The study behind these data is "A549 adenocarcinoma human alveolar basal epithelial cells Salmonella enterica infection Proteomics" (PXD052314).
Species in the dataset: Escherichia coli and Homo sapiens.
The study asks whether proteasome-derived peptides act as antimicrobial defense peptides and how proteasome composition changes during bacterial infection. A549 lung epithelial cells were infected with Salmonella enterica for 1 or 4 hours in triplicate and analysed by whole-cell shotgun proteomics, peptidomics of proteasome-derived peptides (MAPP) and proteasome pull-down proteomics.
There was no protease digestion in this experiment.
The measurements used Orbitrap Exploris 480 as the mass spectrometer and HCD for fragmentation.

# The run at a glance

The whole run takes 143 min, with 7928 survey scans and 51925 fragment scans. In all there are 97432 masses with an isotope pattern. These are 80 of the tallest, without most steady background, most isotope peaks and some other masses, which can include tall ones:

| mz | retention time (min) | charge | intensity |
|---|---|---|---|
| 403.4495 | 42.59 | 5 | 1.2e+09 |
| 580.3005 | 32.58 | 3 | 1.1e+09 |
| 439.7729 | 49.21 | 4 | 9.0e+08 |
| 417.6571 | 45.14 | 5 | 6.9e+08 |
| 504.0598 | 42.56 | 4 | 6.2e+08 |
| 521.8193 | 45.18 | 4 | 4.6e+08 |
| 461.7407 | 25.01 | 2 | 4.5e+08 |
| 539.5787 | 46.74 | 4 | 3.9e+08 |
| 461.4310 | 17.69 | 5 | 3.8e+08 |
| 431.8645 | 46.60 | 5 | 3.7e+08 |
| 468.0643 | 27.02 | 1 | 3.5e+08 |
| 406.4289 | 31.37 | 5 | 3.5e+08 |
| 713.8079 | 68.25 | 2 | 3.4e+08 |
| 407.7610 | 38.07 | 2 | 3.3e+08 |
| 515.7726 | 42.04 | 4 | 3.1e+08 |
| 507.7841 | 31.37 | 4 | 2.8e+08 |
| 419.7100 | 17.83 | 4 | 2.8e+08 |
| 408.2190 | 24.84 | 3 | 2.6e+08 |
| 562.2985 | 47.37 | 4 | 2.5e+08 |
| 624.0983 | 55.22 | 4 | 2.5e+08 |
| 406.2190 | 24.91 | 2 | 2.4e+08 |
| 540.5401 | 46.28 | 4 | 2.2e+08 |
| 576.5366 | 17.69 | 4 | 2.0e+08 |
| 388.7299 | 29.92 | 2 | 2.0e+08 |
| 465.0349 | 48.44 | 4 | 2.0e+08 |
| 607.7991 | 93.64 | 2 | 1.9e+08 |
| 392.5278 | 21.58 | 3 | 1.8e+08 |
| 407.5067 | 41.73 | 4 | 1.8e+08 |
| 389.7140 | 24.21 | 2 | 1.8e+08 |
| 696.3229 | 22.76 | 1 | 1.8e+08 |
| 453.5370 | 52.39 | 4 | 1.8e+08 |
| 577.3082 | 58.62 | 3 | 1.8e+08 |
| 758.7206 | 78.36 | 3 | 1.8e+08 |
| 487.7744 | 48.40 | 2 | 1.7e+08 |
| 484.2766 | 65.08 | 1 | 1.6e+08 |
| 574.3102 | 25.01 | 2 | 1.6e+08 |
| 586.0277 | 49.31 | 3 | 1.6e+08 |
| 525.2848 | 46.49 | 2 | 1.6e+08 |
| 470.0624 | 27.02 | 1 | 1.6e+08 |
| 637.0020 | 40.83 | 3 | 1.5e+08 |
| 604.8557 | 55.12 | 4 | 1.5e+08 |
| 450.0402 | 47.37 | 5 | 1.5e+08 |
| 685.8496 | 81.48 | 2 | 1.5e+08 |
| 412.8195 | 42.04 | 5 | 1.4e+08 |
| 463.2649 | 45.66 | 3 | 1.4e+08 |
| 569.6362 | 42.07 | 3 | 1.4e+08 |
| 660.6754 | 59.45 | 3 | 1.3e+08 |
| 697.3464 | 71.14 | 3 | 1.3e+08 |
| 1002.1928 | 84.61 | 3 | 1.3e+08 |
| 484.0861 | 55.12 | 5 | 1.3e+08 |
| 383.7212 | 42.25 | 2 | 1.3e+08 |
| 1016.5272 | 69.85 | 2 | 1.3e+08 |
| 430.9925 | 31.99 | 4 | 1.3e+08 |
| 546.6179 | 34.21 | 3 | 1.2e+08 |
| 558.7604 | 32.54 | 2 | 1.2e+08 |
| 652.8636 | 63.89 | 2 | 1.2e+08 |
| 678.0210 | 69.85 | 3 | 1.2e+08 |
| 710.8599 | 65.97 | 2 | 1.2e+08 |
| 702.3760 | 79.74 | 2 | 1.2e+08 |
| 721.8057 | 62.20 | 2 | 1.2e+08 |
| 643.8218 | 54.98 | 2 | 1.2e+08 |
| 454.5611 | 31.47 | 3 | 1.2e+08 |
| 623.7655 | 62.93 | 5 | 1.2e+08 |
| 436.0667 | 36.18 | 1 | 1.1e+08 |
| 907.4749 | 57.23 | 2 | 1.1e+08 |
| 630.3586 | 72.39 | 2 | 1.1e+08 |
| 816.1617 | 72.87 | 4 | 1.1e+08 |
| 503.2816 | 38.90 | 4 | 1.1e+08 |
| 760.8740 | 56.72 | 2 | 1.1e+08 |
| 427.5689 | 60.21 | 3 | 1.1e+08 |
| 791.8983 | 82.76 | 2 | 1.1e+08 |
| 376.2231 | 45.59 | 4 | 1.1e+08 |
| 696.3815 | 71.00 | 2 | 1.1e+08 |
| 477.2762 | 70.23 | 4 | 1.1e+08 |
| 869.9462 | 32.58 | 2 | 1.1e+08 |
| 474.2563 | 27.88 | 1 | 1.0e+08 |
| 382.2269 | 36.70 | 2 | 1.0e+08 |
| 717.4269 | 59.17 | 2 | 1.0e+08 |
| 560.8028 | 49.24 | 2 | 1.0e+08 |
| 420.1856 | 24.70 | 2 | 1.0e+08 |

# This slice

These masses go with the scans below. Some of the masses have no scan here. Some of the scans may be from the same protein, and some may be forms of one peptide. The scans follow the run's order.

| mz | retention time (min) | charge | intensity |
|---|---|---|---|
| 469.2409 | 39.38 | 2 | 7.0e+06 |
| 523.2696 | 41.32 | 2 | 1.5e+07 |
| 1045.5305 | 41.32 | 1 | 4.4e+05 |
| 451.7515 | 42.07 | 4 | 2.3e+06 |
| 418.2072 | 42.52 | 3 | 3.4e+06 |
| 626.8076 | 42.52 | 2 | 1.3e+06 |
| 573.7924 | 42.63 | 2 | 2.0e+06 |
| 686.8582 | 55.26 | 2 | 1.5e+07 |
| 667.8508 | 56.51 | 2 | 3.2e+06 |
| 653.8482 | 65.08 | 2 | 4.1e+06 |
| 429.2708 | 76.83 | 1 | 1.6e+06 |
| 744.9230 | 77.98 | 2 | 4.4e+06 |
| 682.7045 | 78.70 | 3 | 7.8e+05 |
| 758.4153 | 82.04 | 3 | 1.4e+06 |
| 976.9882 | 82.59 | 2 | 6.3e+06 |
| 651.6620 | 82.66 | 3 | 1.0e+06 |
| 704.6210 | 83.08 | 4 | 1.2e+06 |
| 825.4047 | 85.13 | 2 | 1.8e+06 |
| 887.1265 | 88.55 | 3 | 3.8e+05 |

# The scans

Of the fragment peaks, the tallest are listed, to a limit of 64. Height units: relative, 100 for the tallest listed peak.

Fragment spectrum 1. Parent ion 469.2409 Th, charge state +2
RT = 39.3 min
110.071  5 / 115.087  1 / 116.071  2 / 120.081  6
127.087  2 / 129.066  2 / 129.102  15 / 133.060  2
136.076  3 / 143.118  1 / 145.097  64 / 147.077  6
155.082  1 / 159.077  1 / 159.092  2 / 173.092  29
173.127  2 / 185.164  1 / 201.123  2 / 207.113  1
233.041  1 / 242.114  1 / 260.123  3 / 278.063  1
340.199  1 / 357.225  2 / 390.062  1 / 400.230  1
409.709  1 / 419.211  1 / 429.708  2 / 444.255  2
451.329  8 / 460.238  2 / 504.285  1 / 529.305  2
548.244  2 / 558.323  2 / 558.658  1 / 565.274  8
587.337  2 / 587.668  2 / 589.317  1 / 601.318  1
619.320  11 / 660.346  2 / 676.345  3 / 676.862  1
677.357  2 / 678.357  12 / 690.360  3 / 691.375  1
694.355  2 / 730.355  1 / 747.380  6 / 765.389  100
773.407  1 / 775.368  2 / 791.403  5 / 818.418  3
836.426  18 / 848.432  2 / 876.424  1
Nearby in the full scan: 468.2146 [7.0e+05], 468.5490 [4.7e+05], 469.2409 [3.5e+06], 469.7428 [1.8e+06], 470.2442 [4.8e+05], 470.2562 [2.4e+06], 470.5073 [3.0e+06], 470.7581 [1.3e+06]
Annotated peaks:
147.077  y2
565.274  y5
678.357  y6
765.389  y7
836.426  y8
173.092  b2
260.123  b3
529.305  b5
791.403  b7
848.432  b8
129.066  y2-H2O
548.244  y5-NH3
660.346  y6-H2O
747.380  y7-H2O
818.418  y8-H2O
409.709  y8-H2O 2+
155.082  b2-H2O
242.114  b3-H2O
145.097  a2
460.238  precursor-H2O 2+
159.077  internal-AS
173.127  internal-SL-CO
201.123  internal-SL
357.225  internal-SLR
120.081  immonium F
Leading candidate: TASLRFDGA (prob. 0.99)

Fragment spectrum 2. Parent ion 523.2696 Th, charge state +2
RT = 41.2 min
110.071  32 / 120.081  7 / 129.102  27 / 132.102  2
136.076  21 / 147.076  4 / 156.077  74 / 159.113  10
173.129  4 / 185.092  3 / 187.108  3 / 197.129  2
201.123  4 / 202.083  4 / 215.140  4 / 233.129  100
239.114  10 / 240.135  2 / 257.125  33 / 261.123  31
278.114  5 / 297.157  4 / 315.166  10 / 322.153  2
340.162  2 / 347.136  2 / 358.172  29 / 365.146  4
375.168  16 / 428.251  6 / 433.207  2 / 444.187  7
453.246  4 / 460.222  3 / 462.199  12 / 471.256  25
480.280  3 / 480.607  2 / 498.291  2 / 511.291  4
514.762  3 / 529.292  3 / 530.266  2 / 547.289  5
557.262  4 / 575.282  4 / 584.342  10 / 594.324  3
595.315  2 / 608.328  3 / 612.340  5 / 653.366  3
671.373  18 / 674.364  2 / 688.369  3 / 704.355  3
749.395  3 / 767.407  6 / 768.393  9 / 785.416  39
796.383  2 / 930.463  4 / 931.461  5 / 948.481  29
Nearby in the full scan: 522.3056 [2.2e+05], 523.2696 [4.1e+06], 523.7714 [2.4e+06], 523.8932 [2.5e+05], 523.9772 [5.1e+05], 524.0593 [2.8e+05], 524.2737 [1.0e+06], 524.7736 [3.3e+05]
Annotated peaks:
156.077  y1
257.125  y2
358.172  y3
471.256  y4
584.342  y5
671.373  y6
785.416  y7
948.481  y8
261.123  b2
375.168  b3
462.199  b4
575.282  b5
688.369  b6
239.114  y2-H2O
340.162  y3-H2O
453.246  y4-H2O
653.366  y6-H2O
767.407  y7-H2O
768.393  y7-NH3
930.463  y8-H2O
931.461  y8-NH3
444.187  b4-H2O
233.129  a2
547.289  a5
514.762  precursor-NH3 2+
173.129  internal-SI-CO
197.129  internal-LT-H2O
201.123  internal-SI
202.083  internal-NS
215.140  internal-LT
278.114  internal-YN
297.157  internal-NSI-H2O
315.166  internal-NSI
347.136  internal-YNS-H2O
365.146  internal-YNS
428.251  internal-NSIL
110.071  immonium H
136.076  immonium Y
Leading candidate: PYNSILTTH (prob. 0.99)

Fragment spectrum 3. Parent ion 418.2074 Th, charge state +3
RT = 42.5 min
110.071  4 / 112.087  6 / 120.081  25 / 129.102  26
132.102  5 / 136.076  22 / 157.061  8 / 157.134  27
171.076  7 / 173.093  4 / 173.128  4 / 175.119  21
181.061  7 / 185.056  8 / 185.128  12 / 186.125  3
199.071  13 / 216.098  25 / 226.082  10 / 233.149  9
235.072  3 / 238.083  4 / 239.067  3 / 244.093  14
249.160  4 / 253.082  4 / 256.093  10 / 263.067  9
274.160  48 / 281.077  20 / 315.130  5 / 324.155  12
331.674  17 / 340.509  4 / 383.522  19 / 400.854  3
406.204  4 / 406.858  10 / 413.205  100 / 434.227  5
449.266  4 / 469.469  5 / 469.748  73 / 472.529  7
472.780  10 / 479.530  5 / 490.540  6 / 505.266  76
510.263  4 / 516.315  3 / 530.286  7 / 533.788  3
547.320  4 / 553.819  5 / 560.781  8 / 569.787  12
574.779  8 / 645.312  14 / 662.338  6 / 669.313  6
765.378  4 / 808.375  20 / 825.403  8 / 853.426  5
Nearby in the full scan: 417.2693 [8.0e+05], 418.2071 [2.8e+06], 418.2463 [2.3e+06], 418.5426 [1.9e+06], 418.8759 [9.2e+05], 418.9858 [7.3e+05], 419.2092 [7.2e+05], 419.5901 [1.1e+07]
Annotated peaks:
175.119  y1
434.227  y3
274.160  y4 2+
662.338  y5
331.674  y5 2+
825.403  y6
413.205  y6 2+
469.748  y7 2+
505.266  y8 2+
569.787  y9 2+
244.093  b2
315.130  b3
530.286  y4-NH3
645.312  y5-NH3
808.375  y6-NH3
560.781  y9-H2O 2+
226.082  b2-H2O
216.098  a2
157.134  internal-AI-CO
185.128  internal-AI
112.087  immonium R-NH3
136.076  immonium Y
Leading candidate: NEAIYDICRR (prob. 0.99)

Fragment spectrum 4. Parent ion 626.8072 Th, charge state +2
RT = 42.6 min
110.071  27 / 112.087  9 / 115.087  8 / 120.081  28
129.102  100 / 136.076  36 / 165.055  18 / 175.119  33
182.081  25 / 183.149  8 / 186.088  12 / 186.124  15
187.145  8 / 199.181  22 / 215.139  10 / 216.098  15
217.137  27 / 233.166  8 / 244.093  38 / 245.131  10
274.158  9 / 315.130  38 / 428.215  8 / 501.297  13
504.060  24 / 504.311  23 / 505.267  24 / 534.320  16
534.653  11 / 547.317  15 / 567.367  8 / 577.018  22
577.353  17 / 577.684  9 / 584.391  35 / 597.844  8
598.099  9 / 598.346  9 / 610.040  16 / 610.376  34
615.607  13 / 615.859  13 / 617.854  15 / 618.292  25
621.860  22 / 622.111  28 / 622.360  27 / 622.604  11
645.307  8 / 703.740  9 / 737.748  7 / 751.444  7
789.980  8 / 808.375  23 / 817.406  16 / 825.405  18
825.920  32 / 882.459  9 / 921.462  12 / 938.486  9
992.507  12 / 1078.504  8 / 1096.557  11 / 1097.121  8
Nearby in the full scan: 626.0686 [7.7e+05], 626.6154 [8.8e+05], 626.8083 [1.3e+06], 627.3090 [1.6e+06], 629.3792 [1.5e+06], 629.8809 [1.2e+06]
Same neutral mass as scan 3, in a different charge state and at about the same time. The peaks in common include scan 3's b2, b3, y1, y6 and y8 2+.
Annotated peaks:
175.119  y1
547.317  y4
825.405  y6
938.486  y7
505.267  y8 2+
244.093  b2
315.130  b3
428.215  b4
1078.504  b9
808.375  y6-NH3
921.462  y7-NH3
992.507  y8-NH3
216.098  a2
618.292  precursor-NH3 2+
112.087  immonium R-NH3
136.076  immonium Y
Leading candidate: NEAIYDICRR (prob. 0.99)

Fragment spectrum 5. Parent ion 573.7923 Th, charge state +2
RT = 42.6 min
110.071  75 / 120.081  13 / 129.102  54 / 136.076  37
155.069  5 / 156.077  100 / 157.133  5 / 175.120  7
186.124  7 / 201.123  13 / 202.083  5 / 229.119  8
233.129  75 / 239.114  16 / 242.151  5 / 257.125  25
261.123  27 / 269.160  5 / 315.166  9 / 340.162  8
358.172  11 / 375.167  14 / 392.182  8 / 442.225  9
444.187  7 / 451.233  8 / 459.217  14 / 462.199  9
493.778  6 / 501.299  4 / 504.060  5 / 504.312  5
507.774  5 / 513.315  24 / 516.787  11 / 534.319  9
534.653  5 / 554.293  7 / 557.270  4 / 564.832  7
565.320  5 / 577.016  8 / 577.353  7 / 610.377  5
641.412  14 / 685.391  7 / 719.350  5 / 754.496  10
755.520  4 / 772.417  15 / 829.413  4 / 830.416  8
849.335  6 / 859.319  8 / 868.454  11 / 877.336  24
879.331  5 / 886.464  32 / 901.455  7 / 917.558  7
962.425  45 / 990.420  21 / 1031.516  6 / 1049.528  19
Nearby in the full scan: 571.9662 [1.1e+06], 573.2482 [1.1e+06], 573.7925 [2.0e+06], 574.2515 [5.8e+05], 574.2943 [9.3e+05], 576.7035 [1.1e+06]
Compared with scan 2, the neutral mass is about 101.05 Da heavier. Recurring here: scan 2's b2, b3 and b4. Moved by the same mass: scan 2's y1 to 257.125 (y2 here), y2 to 358.172 (y3 here), y3 to 459.217 (y4 here), y5 to 685.391 (y6 here), y6 to 772.417 (y7 here).
Annotated peaks:
257.125  y2
358.172  y3
459.217  y4
685.391  y6
772.417  y7
886.464  y8
1049.528  y9
261.123  b2
375.167  b3
462.199  b4
239.114  y2-H2O
340.162  y3-H2O
554.293  y5-H2O
868.454  y8-H2O
1031.516  y9-H2O
444.187  b4-H2O
557.270  b5-H2O
233.129  a2
201.123  internal-SI
202.083  internal-NS
315.166  internal-NSI
110.071  immonium H
136.076  immonium Y
Leading candidate: PYNSILTTHT (prob. 0.99)

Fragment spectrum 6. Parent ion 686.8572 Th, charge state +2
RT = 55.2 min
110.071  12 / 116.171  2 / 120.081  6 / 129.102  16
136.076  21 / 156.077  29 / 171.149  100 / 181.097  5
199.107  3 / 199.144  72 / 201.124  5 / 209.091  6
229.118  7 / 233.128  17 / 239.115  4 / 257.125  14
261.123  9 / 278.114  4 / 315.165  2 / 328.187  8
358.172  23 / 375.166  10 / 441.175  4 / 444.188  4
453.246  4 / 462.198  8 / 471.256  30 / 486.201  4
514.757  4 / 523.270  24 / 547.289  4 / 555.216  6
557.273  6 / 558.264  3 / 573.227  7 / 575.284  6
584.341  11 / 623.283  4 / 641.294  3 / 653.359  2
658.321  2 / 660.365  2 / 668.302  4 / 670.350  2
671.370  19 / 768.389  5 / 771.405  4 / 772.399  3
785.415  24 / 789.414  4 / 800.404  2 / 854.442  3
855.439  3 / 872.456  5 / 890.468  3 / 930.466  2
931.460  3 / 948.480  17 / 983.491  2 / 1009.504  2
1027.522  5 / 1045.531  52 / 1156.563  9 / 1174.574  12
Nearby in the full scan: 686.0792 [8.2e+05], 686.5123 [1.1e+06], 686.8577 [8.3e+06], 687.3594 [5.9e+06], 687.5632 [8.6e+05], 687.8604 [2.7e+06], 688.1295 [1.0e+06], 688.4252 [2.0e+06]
Relative to scan 2, the neutral mass is about 327.18 Da heavier. The peaks in common include that scan's y1, y2, y3, y4, y5, y6, y7 and y8.
Annotated peaks:
156.077  y1
257.125  y2
358.172  y3
471.256  y4
584.341  y5
671.370  y6
785.415  y7
948.480  y8
1045.531  y9
523.270  y9 2+
1174.574  y10
199.144  b2
328.187  b3
239.115  y2-H2O
453.246  y4-H2O
653.359  y6-H2O
768.389  y7-NH3
930.466  y8-H2O
931.460  y8-NH3
1027.522  y9-H2O
514.757  y9-NH3 2+
1156.563  y10-H2O
171.149  a2
201.124  internal-SI
229.118  internal-VE
233.128  internal-PY-CO
261.123  internal-PY
278.114  internal-YN
315.165  internal-NSI
375.166  internal-PYN
462.198  internal-PYNS
575.284  internal-PYNSI
110.071  immonium H
136.076  immonium Y
Leading candidate: VVEPYNSILTTH (prob. 0.99)

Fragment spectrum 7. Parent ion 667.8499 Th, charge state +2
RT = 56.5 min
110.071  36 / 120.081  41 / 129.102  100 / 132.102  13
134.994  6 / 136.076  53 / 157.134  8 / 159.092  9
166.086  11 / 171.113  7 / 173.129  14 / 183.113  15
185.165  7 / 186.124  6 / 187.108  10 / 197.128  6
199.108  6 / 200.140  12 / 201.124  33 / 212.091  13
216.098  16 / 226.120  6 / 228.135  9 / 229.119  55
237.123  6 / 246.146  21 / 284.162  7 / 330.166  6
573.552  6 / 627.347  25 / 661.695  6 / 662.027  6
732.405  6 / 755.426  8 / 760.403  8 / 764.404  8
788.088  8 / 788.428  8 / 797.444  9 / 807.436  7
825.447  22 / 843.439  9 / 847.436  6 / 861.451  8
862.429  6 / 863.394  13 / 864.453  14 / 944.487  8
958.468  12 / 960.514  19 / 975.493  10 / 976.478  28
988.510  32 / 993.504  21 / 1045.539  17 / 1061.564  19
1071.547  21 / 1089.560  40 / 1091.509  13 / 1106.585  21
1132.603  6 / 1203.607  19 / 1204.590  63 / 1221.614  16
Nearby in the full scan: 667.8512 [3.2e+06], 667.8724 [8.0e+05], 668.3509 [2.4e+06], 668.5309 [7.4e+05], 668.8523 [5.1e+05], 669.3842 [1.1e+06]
Annotated peaks:
132.102  y1
246.146  y2
864.453  y7
993.504  y8
1106.585  y9
1221.614  y10
229.119  b2
627.347  b5
825.447  b7
988.510  b8
1089.560  b9
1203.607  b10
228.135  y2-H2O
330.166  y3-NH3
847.436  y7-NH3
975.493  y8-H2O
976.478  y8-NH3
1204.590  y10-NH3
807.436  b7-H2O
1071.547  b9-H2O
201.124  a2
960.514  a8
1061.564  a9
171.113  internal-PT-CO
199.108  internal-PT
216.098  internal-TN
136.076  immonium Y
Leading candidate: LDIERPTYTNL (prob. 0.99)

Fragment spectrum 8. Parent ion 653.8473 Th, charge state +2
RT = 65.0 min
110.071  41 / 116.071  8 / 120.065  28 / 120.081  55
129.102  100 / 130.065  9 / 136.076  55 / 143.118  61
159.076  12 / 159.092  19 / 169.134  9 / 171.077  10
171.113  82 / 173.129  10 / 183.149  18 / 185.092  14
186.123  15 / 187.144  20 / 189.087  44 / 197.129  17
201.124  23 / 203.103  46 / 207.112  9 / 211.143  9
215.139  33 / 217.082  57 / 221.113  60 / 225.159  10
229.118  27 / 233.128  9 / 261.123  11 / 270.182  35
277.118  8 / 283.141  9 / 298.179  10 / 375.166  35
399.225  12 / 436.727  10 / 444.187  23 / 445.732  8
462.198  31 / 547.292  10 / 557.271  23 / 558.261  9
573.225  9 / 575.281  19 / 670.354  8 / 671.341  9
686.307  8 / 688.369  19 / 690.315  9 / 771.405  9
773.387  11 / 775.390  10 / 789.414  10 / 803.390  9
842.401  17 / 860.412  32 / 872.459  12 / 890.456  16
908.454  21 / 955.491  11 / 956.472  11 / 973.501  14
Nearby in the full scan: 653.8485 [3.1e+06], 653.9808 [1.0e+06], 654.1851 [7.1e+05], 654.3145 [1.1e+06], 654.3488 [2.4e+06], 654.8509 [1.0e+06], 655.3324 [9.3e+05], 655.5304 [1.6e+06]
Annotated peaks:
120.065  y1
221.113  y2
171.113  b2
270.182  b3
399.225  b4
773.387  b7
860.412  b8
973.501  b9
203.103  y2-H2O
890.456  y8-H2O
842.401  b8-H2O
955.491  b9-H2O
956.472  b9-NH3
143.118  a2
375.166  internal-PYN
462.198  internal-PYNS
575.281  internal-PYNSI
688.369  internal-PYNSIL
136.076  immonium Y
Leading candidate: AVVEPYNSILTT (prob. 0.99)

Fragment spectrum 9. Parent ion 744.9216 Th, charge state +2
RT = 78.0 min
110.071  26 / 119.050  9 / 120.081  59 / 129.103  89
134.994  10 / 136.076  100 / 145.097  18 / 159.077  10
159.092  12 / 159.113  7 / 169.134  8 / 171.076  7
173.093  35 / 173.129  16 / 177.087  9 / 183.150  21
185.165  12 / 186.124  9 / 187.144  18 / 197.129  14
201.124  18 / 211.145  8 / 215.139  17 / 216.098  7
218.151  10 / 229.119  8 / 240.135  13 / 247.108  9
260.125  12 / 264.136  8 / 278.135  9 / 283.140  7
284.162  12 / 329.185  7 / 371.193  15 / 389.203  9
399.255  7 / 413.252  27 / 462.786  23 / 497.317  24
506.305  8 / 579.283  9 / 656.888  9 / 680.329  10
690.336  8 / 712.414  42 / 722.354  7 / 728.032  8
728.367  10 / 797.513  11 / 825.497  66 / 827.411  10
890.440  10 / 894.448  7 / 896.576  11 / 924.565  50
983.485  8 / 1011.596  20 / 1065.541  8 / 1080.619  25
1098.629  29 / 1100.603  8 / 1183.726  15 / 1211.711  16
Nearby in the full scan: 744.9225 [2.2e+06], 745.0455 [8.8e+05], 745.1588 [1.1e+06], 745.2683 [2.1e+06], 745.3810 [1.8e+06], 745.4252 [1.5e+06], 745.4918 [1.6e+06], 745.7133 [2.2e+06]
Annotated peaks:
177.087  y2
278.135  y3
497.317  b4
712.414  b6
825.497  b7
413.252  b7 2+
924.565  b8
462.786  b8 2+
1011.596  b9
506.305  b9 2+
1098.629  b10
1211.711  b11
656.888  b12 2+
159.077  y2-H2O
260.125  y3-H2O
1080.619  b10-H2O
1183.726  a11
329.185  internal-ISQ
389.203  internal-SSIT
Leading candidate: NRLISQIVSSITAS (prob. 0.99)

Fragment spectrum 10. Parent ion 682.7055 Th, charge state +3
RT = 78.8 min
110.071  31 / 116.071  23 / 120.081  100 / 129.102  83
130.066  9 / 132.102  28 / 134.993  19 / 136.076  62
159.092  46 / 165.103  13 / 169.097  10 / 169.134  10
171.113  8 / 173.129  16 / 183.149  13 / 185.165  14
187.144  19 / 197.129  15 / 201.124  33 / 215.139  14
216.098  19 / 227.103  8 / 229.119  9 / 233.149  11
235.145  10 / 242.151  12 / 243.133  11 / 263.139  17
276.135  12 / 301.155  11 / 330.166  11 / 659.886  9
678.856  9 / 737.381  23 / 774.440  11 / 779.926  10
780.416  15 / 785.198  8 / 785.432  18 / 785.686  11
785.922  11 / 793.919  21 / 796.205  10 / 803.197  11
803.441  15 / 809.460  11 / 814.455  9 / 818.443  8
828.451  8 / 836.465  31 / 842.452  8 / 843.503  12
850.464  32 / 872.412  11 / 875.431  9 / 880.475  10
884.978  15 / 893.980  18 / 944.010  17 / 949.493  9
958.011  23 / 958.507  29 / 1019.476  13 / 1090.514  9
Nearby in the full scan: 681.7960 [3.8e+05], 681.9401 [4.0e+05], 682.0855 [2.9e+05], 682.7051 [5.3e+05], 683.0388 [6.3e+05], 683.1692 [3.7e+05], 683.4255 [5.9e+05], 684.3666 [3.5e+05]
Annotated peaks:
132.102  y1
843.503  y7
229.119  b2
875.431  b7
1090.514  b9
737.381  b12 2+
793.919  b13 2+
850.464  b14 2+
893.980  b15 2+
958.011  b16 2+
242.151  y2-H2O
243.133  y2-NH3
836.465  y14-NH3 2+
884.978  b15-H2O 2+
949.493  b16-NH3 2+
201.124  a2
330.166  a3
136.076  immonium Y
958.507  b16 2+ M+1
Leading candidate: DIERPTYTNLNRLISQI (prob. 0.99)

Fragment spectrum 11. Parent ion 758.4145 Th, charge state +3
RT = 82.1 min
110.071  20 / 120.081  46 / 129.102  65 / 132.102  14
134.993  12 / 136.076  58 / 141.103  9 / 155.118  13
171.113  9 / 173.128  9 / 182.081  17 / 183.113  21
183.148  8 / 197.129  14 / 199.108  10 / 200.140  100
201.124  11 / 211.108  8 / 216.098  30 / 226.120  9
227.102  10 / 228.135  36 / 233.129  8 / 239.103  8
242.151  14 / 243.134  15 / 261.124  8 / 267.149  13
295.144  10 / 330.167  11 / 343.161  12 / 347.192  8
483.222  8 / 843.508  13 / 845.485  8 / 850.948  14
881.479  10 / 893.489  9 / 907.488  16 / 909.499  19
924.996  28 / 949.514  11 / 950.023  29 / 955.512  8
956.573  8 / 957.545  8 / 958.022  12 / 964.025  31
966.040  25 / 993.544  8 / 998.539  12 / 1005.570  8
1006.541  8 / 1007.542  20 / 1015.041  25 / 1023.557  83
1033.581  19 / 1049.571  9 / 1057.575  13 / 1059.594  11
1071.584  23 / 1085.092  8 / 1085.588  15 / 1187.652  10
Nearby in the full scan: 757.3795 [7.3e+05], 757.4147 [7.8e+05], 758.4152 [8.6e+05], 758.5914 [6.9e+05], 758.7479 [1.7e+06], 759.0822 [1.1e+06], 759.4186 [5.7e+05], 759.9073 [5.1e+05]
Relative to scan 10, this peptide measures about 227.13 Da heavier. Recurring here: scan 10's y1 and y7. Shifted by that mass, divided by the ion's charge: scan 10's b12 2+ to 850.948 (b14 2+ here), b13 2+ to 907.488 (b15 2+ here), b14 2+ to 964.025 (b16 2+ here), b15 2+ to 1007.542 (b17 2+ here), b16 2+ to 1071.584 (b18 2+ here).
Annotated peaks:
132.102  y1
347.192  y3
843.508  y7
909.499  y15 2+
966.040  y16 2+
1023.557  y17 2+
228.135  b2
343.161  b3
850.948  b14 2+
907.488  b15 2+
964.025  b16 2+
1007.542  b17 2+
1071.584  b18 2+
242.151  y2-H2O
243.134  y2-NH3
330.167  y3-NH3
1015.041  y17-NH3 2+
211.108  b2-NH3
955.512  b16-NH3 2+
998.539  b17-H2O 2+
200.140  a2
171.113  internal-PT-CO
173.128  internal-IS-CO
183.113  internal-IS-H2O
199.108  internal-PT
201.124  internal-IS
216.098  internal-TN
136.076  immonium Y
Leading candidate: NLDIERPTYTNLNRLISQI (prob. 0.99)

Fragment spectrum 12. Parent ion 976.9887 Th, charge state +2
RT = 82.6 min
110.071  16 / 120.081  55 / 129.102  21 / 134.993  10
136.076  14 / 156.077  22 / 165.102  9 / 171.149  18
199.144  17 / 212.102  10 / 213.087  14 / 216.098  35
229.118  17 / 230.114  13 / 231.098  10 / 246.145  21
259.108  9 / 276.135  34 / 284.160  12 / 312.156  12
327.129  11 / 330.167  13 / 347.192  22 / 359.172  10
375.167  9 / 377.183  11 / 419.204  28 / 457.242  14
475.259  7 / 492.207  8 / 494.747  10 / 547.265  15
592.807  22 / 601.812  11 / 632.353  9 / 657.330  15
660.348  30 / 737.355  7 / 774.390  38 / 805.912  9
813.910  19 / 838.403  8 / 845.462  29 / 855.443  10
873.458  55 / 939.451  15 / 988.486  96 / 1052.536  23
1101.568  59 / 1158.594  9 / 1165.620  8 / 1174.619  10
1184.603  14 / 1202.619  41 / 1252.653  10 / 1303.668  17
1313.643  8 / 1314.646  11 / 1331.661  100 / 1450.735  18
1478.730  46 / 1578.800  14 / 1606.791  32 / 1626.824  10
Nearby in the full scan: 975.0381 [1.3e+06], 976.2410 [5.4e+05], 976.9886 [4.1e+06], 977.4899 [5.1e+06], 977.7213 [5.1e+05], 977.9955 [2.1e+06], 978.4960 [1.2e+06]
Annotated peaks:
246.145  y2
347.192  y3
419.204  b3
547.265  b5
660.348  b6
774.390  b7
873.458  b8
988.486  b9
494.747  b9 2+
1101.568  b10
1202.619  b11
601.812  b11 2+
1331.661  b12
1478.730  b13
1606.791  b14
229.118  y2-NH3
330.167  y3-NH3
457.242  y4-H2O
855.443  b8-H2O
1184.603  b11-H2O
592.807  b11-H2O 2+
1313.643  b12-H2O
1314.646  b12-NH3
657.330  b12-H2O 2+
632.353  a6
845.462  a8
1174.619  a11
1303.668  a12
1450.735  a13
1578.800  a14
212.102  internal-QT-H2O
213.087  internal-TE-H2O
216.098  internal-TN
230.114  internal-QT
231.098  internal-TE
276.135  internal-FQ
359.172  internal-FQT-H2O
377.183  internal-FQT
120.081  immonium F
Leading candidate: RFDGALNVDLTEFQTNL (prob. 0.99)

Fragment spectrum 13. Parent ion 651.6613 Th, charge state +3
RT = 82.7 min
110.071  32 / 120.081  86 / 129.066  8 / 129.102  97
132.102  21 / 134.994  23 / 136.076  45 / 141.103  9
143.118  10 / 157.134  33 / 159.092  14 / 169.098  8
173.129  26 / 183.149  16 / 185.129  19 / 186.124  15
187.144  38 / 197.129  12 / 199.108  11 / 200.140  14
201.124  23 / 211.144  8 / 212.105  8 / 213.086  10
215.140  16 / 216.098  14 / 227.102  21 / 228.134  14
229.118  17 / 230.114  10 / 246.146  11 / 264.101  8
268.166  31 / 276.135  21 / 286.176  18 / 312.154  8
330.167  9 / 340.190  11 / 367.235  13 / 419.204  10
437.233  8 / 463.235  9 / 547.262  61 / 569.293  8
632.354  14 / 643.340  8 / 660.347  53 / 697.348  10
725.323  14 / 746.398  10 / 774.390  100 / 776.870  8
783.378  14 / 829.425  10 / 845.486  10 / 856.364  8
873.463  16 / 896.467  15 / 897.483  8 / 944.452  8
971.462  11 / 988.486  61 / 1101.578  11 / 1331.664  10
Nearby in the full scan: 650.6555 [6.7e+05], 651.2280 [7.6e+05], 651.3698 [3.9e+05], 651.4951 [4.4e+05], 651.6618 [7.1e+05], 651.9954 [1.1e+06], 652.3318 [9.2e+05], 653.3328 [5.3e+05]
The same neutral mass as scan 12, in a different charge state and at about the same time. The peaks in common include that scan's b5, b6, b7, b8, b9, b10, b12 and y2.
Annotated peaks:
132.102  y1
246.146  y2
419.204  b3
547.262  b5
660.347  b6
774.390  b7
873.463  b8
437.233  b8 2+
988.486  b9
1101.578  b10
1331.664  b12
228.134  y2-H2O
229.118  y2-NH3
330.167  y3-NH3
971.462  b9-NH3
632.354  a6
746.398  a7
120.081  immonium F
Leading candidate: RFDGALNVDLTEFQTNL (prob. 0.99)

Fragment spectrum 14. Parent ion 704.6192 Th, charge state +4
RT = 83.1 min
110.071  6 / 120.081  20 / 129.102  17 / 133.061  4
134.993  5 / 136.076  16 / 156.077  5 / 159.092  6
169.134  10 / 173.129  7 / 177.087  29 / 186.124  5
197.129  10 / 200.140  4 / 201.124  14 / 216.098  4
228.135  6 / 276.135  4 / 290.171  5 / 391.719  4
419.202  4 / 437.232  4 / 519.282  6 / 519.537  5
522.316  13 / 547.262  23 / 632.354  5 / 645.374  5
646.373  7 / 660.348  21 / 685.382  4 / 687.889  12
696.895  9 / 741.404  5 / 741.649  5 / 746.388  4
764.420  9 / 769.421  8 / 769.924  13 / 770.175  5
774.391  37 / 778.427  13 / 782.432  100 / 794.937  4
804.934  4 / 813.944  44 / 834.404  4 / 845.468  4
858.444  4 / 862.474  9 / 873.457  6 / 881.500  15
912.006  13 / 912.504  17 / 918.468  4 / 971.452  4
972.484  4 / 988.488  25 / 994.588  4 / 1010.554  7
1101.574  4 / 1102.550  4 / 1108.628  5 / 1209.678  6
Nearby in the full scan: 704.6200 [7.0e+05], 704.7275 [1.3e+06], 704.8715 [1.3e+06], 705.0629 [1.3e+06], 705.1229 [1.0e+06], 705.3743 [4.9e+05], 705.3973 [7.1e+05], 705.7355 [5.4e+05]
Against scan 12, this peptide measures about 862.48 Da heavier. Recurring here: that scan's b3, b5, b6, b7, b8, b9 and b10. Shifted by that mass: that scan's y2 to 1108.628 (y9 here), y3 to 1209.678 (y10 here).
Annotated peaks:
156.077  y1
522.316  y4
685.382  y5
782.432  y6
391.719  y6 2+
881.500  y7
994.588  y8
1108.628  y9
1209.678  y10
419.202  b3
547.262  b5
660.348  b6
774.391  b7
873.457  b8
437.232  b8 2+
988.488  b9
1101.574  b10
971.452  b9-NH3
632.354  a6
845.468  a8
169.134  internal-VP-CO
197.129  internal-VP
200.140  internal-LN-CO
216.098  internal-TN
228.135  internal-LN
276.135  internal-FQ
110.071  immonium H
120.081  immonium F
136.076  immonium Y
Leading candidate: RFDGALNVDLTEFQTNLVPYPRIH (prob. 0.99)

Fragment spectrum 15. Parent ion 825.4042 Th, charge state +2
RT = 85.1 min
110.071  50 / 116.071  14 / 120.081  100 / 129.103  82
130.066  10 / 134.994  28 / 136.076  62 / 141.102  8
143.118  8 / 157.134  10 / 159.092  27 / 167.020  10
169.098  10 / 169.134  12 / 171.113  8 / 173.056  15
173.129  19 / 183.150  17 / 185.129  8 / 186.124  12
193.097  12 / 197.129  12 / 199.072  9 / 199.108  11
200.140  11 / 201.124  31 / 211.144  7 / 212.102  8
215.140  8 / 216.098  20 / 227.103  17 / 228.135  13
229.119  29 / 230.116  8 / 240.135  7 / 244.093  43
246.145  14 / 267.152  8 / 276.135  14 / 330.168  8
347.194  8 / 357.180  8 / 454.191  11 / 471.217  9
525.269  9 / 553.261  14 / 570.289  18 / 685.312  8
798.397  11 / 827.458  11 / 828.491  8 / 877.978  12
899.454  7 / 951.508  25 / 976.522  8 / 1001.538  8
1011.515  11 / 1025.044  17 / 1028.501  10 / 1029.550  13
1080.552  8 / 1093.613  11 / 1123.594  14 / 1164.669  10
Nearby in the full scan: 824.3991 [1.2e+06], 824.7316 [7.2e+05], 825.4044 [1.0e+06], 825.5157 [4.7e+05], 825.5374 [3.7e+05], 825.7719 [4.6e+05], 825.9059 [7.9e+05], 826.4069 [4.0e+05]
Compared with scan 13, the neutral mass is about 303.17 Da lighter. Recurring here: scan 13's y2. Shifted by that mass: that scan's b5 to 244.093 (b3 here), b6 to 357.180 (b4 here), b7 to 471.217 (b5 here), b8 to 570.289 (b6 here), b9 to 685.312 (b7 here).
Annotated peaks:
246.145  y2
347.194  y3
173.056  b2
244.093  b3
357.180  b4
471.217  b5
570.289  b6
685.312  b7
798.397  b8
899.454  b9
1028.501  b10
228.135  y2-H2O
229.119  y2-NH3
330.168  y3-NH3
454.191  b5-NH3
553.261  b6-NH3
216.098  a3
120.081  immonium F
Leading candidate: DGALNVDLTEFQTNL (prob. 0.99)

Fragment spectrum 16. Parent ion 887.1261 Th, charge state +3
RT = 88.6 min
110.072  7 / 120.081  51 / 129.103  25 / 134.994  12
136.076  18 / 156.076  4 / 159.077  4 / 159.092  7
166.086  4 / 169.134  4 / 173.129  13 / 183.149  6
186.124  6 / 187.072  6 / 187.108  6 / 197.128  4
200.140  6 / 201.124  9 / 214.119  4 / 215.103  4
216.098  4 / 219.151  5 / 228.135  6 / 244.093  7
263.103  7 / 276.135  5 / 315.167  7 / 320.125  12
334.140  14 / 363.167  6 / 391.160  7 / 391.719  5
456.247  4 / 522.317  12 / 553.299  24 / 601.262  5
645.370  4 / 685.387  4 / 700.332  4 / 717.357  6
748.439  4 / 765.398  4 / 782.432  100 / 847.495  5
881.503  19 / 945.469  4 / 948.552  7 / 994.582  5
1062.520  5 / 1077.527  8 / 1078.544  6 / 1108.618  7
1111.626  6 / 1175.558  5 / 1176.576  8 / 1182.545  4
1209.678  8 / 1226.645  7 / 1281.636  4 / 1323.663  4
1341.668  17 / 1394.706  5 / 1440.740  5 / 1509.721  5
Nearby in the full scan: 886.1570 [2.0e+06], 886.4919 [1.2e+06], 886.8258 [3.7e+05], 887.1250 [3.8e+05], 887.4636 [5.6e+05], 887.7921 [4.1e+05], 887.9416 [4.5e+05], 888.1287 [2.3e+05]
Against scan 14, the neutral mass is about 156.09 Da lighter. Recurring here: scan 14's y4, y5, y6, y6 2+, y7, y8, y9 and y10. Shifted by that mass: scan 14's b3 to 263.103 (b2 here), b5 to 391.160 (b4 here), b8 to 717.357 (b7 here), b10 to 945.469 (b9 here).
Annotated peaks:
156.076  y1
522.317  y4
685.387  y5
782.432  y6
391.719  y6 2+
881.503  y7
994.582  y8
1108.618  y9
1209.678  y10
263.103  b2
320.125  b3
391.160  b4
717.357  b7
945.469  b9
1175.558  b11
765.398  y6-NH3
601.262  b6-NH3
700.332  b7-NH3
363.167  a4
169.134  internal-VP-CO
186.124  internal-NV-CO
187.108  internal-VD-CO
197.128  internal-VP
200.140  internal-LN-CO
214.119  internal-NV
215.103  internal-VD
216.098  internal-TN
228.135  internal-LN
244.093  internal-DGA
276.135  internal-FQ
110.072  immonium H
120.081  immonium F
136.076  immonium Y
Leading candidate: FDGALNVDLTEFQTNLVPYPRIH (prob. 0.99)
Apparently also in the isolation window: GEFVDDYTVRVIDVF (2+), giving y1 166.086, b2 187.072, b3 334.140, y6 748.439, y8 948.552, b10 1182.545, y10 1226.645, y11 1341.668, y12 1440.740, b13 1509.721

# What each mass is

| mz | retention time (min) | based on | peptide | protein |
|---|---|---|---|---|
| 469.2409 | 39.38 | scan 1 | TASLRFDGA | TUBA1B (or a close relative) |
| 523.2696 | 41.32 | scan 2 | PYNSILTTH | TUBA1B (or a close relative) |
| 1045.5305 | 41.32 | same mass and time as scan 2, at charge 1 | PYNSILTTH | TUBA1B (or a close relative) |
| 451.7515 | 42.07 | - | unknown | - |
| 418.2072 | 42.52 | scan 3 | NEAIYDICRR | TUBA1B (or a close relative) |
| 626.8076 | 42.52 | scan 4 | NEAIYDICRR | TUBA1B (or a close relative) |
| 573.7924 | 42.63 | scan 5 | PYNSILTTHT | TUBA1B (or a close relative) |
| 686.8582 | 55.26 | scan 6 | VVEPYNSILTTH | TUBA1B (or a close relative) |
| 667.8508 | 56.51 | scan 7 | LDIERPTYTNL | TUBA1B (or a close relative) |
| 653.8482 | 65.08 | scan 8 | AVVEPYNSILTT | TUBA1B (or a close relative) |
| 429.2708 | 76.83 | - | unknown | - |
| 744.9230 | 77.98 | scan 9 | NRLISQIVSSITAS | TUBA1B (or a close relative) |
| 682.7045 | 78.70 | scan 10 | DIERPTYTNLNRLISQI | TUBA1B (or a close relative) |
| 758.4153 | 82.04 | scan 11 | NLDIERPTYTNLNRLISQI | TUBA1B (or a close relative) |
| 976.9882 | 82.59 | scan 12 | RFDGALNVDLTEFQTNL | TUBA1B (or a close relative) |
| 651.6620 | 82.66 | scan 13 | RFDGALNVDLTEFQTNL | TUBA1B (or a close relative) |
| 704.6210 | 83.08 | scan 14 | RFDGALNVDLTEFQTNLVPYPRIH | TUBA1B (or a close relative) |
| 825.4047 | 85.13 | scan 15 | DGALNVDLTEFQTNL | TUBA1B (or a close relative) |
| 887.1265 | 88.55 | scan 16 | FDGALNVDLTEFQTNLVPYPRIH | TUBA1B (or a close relative) |

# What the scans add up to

- Scans 1, 2, 3, 4, 5, 6, 7, 8, 9, 10, 11, 12, 13, 14, 15 and 16: 14 peptides of Tubulin alpha-1B chain (TUBA1B, P68363). These scans cover residues 180-193 and 206-266 of its 451 residues. Each could also come from a close relative.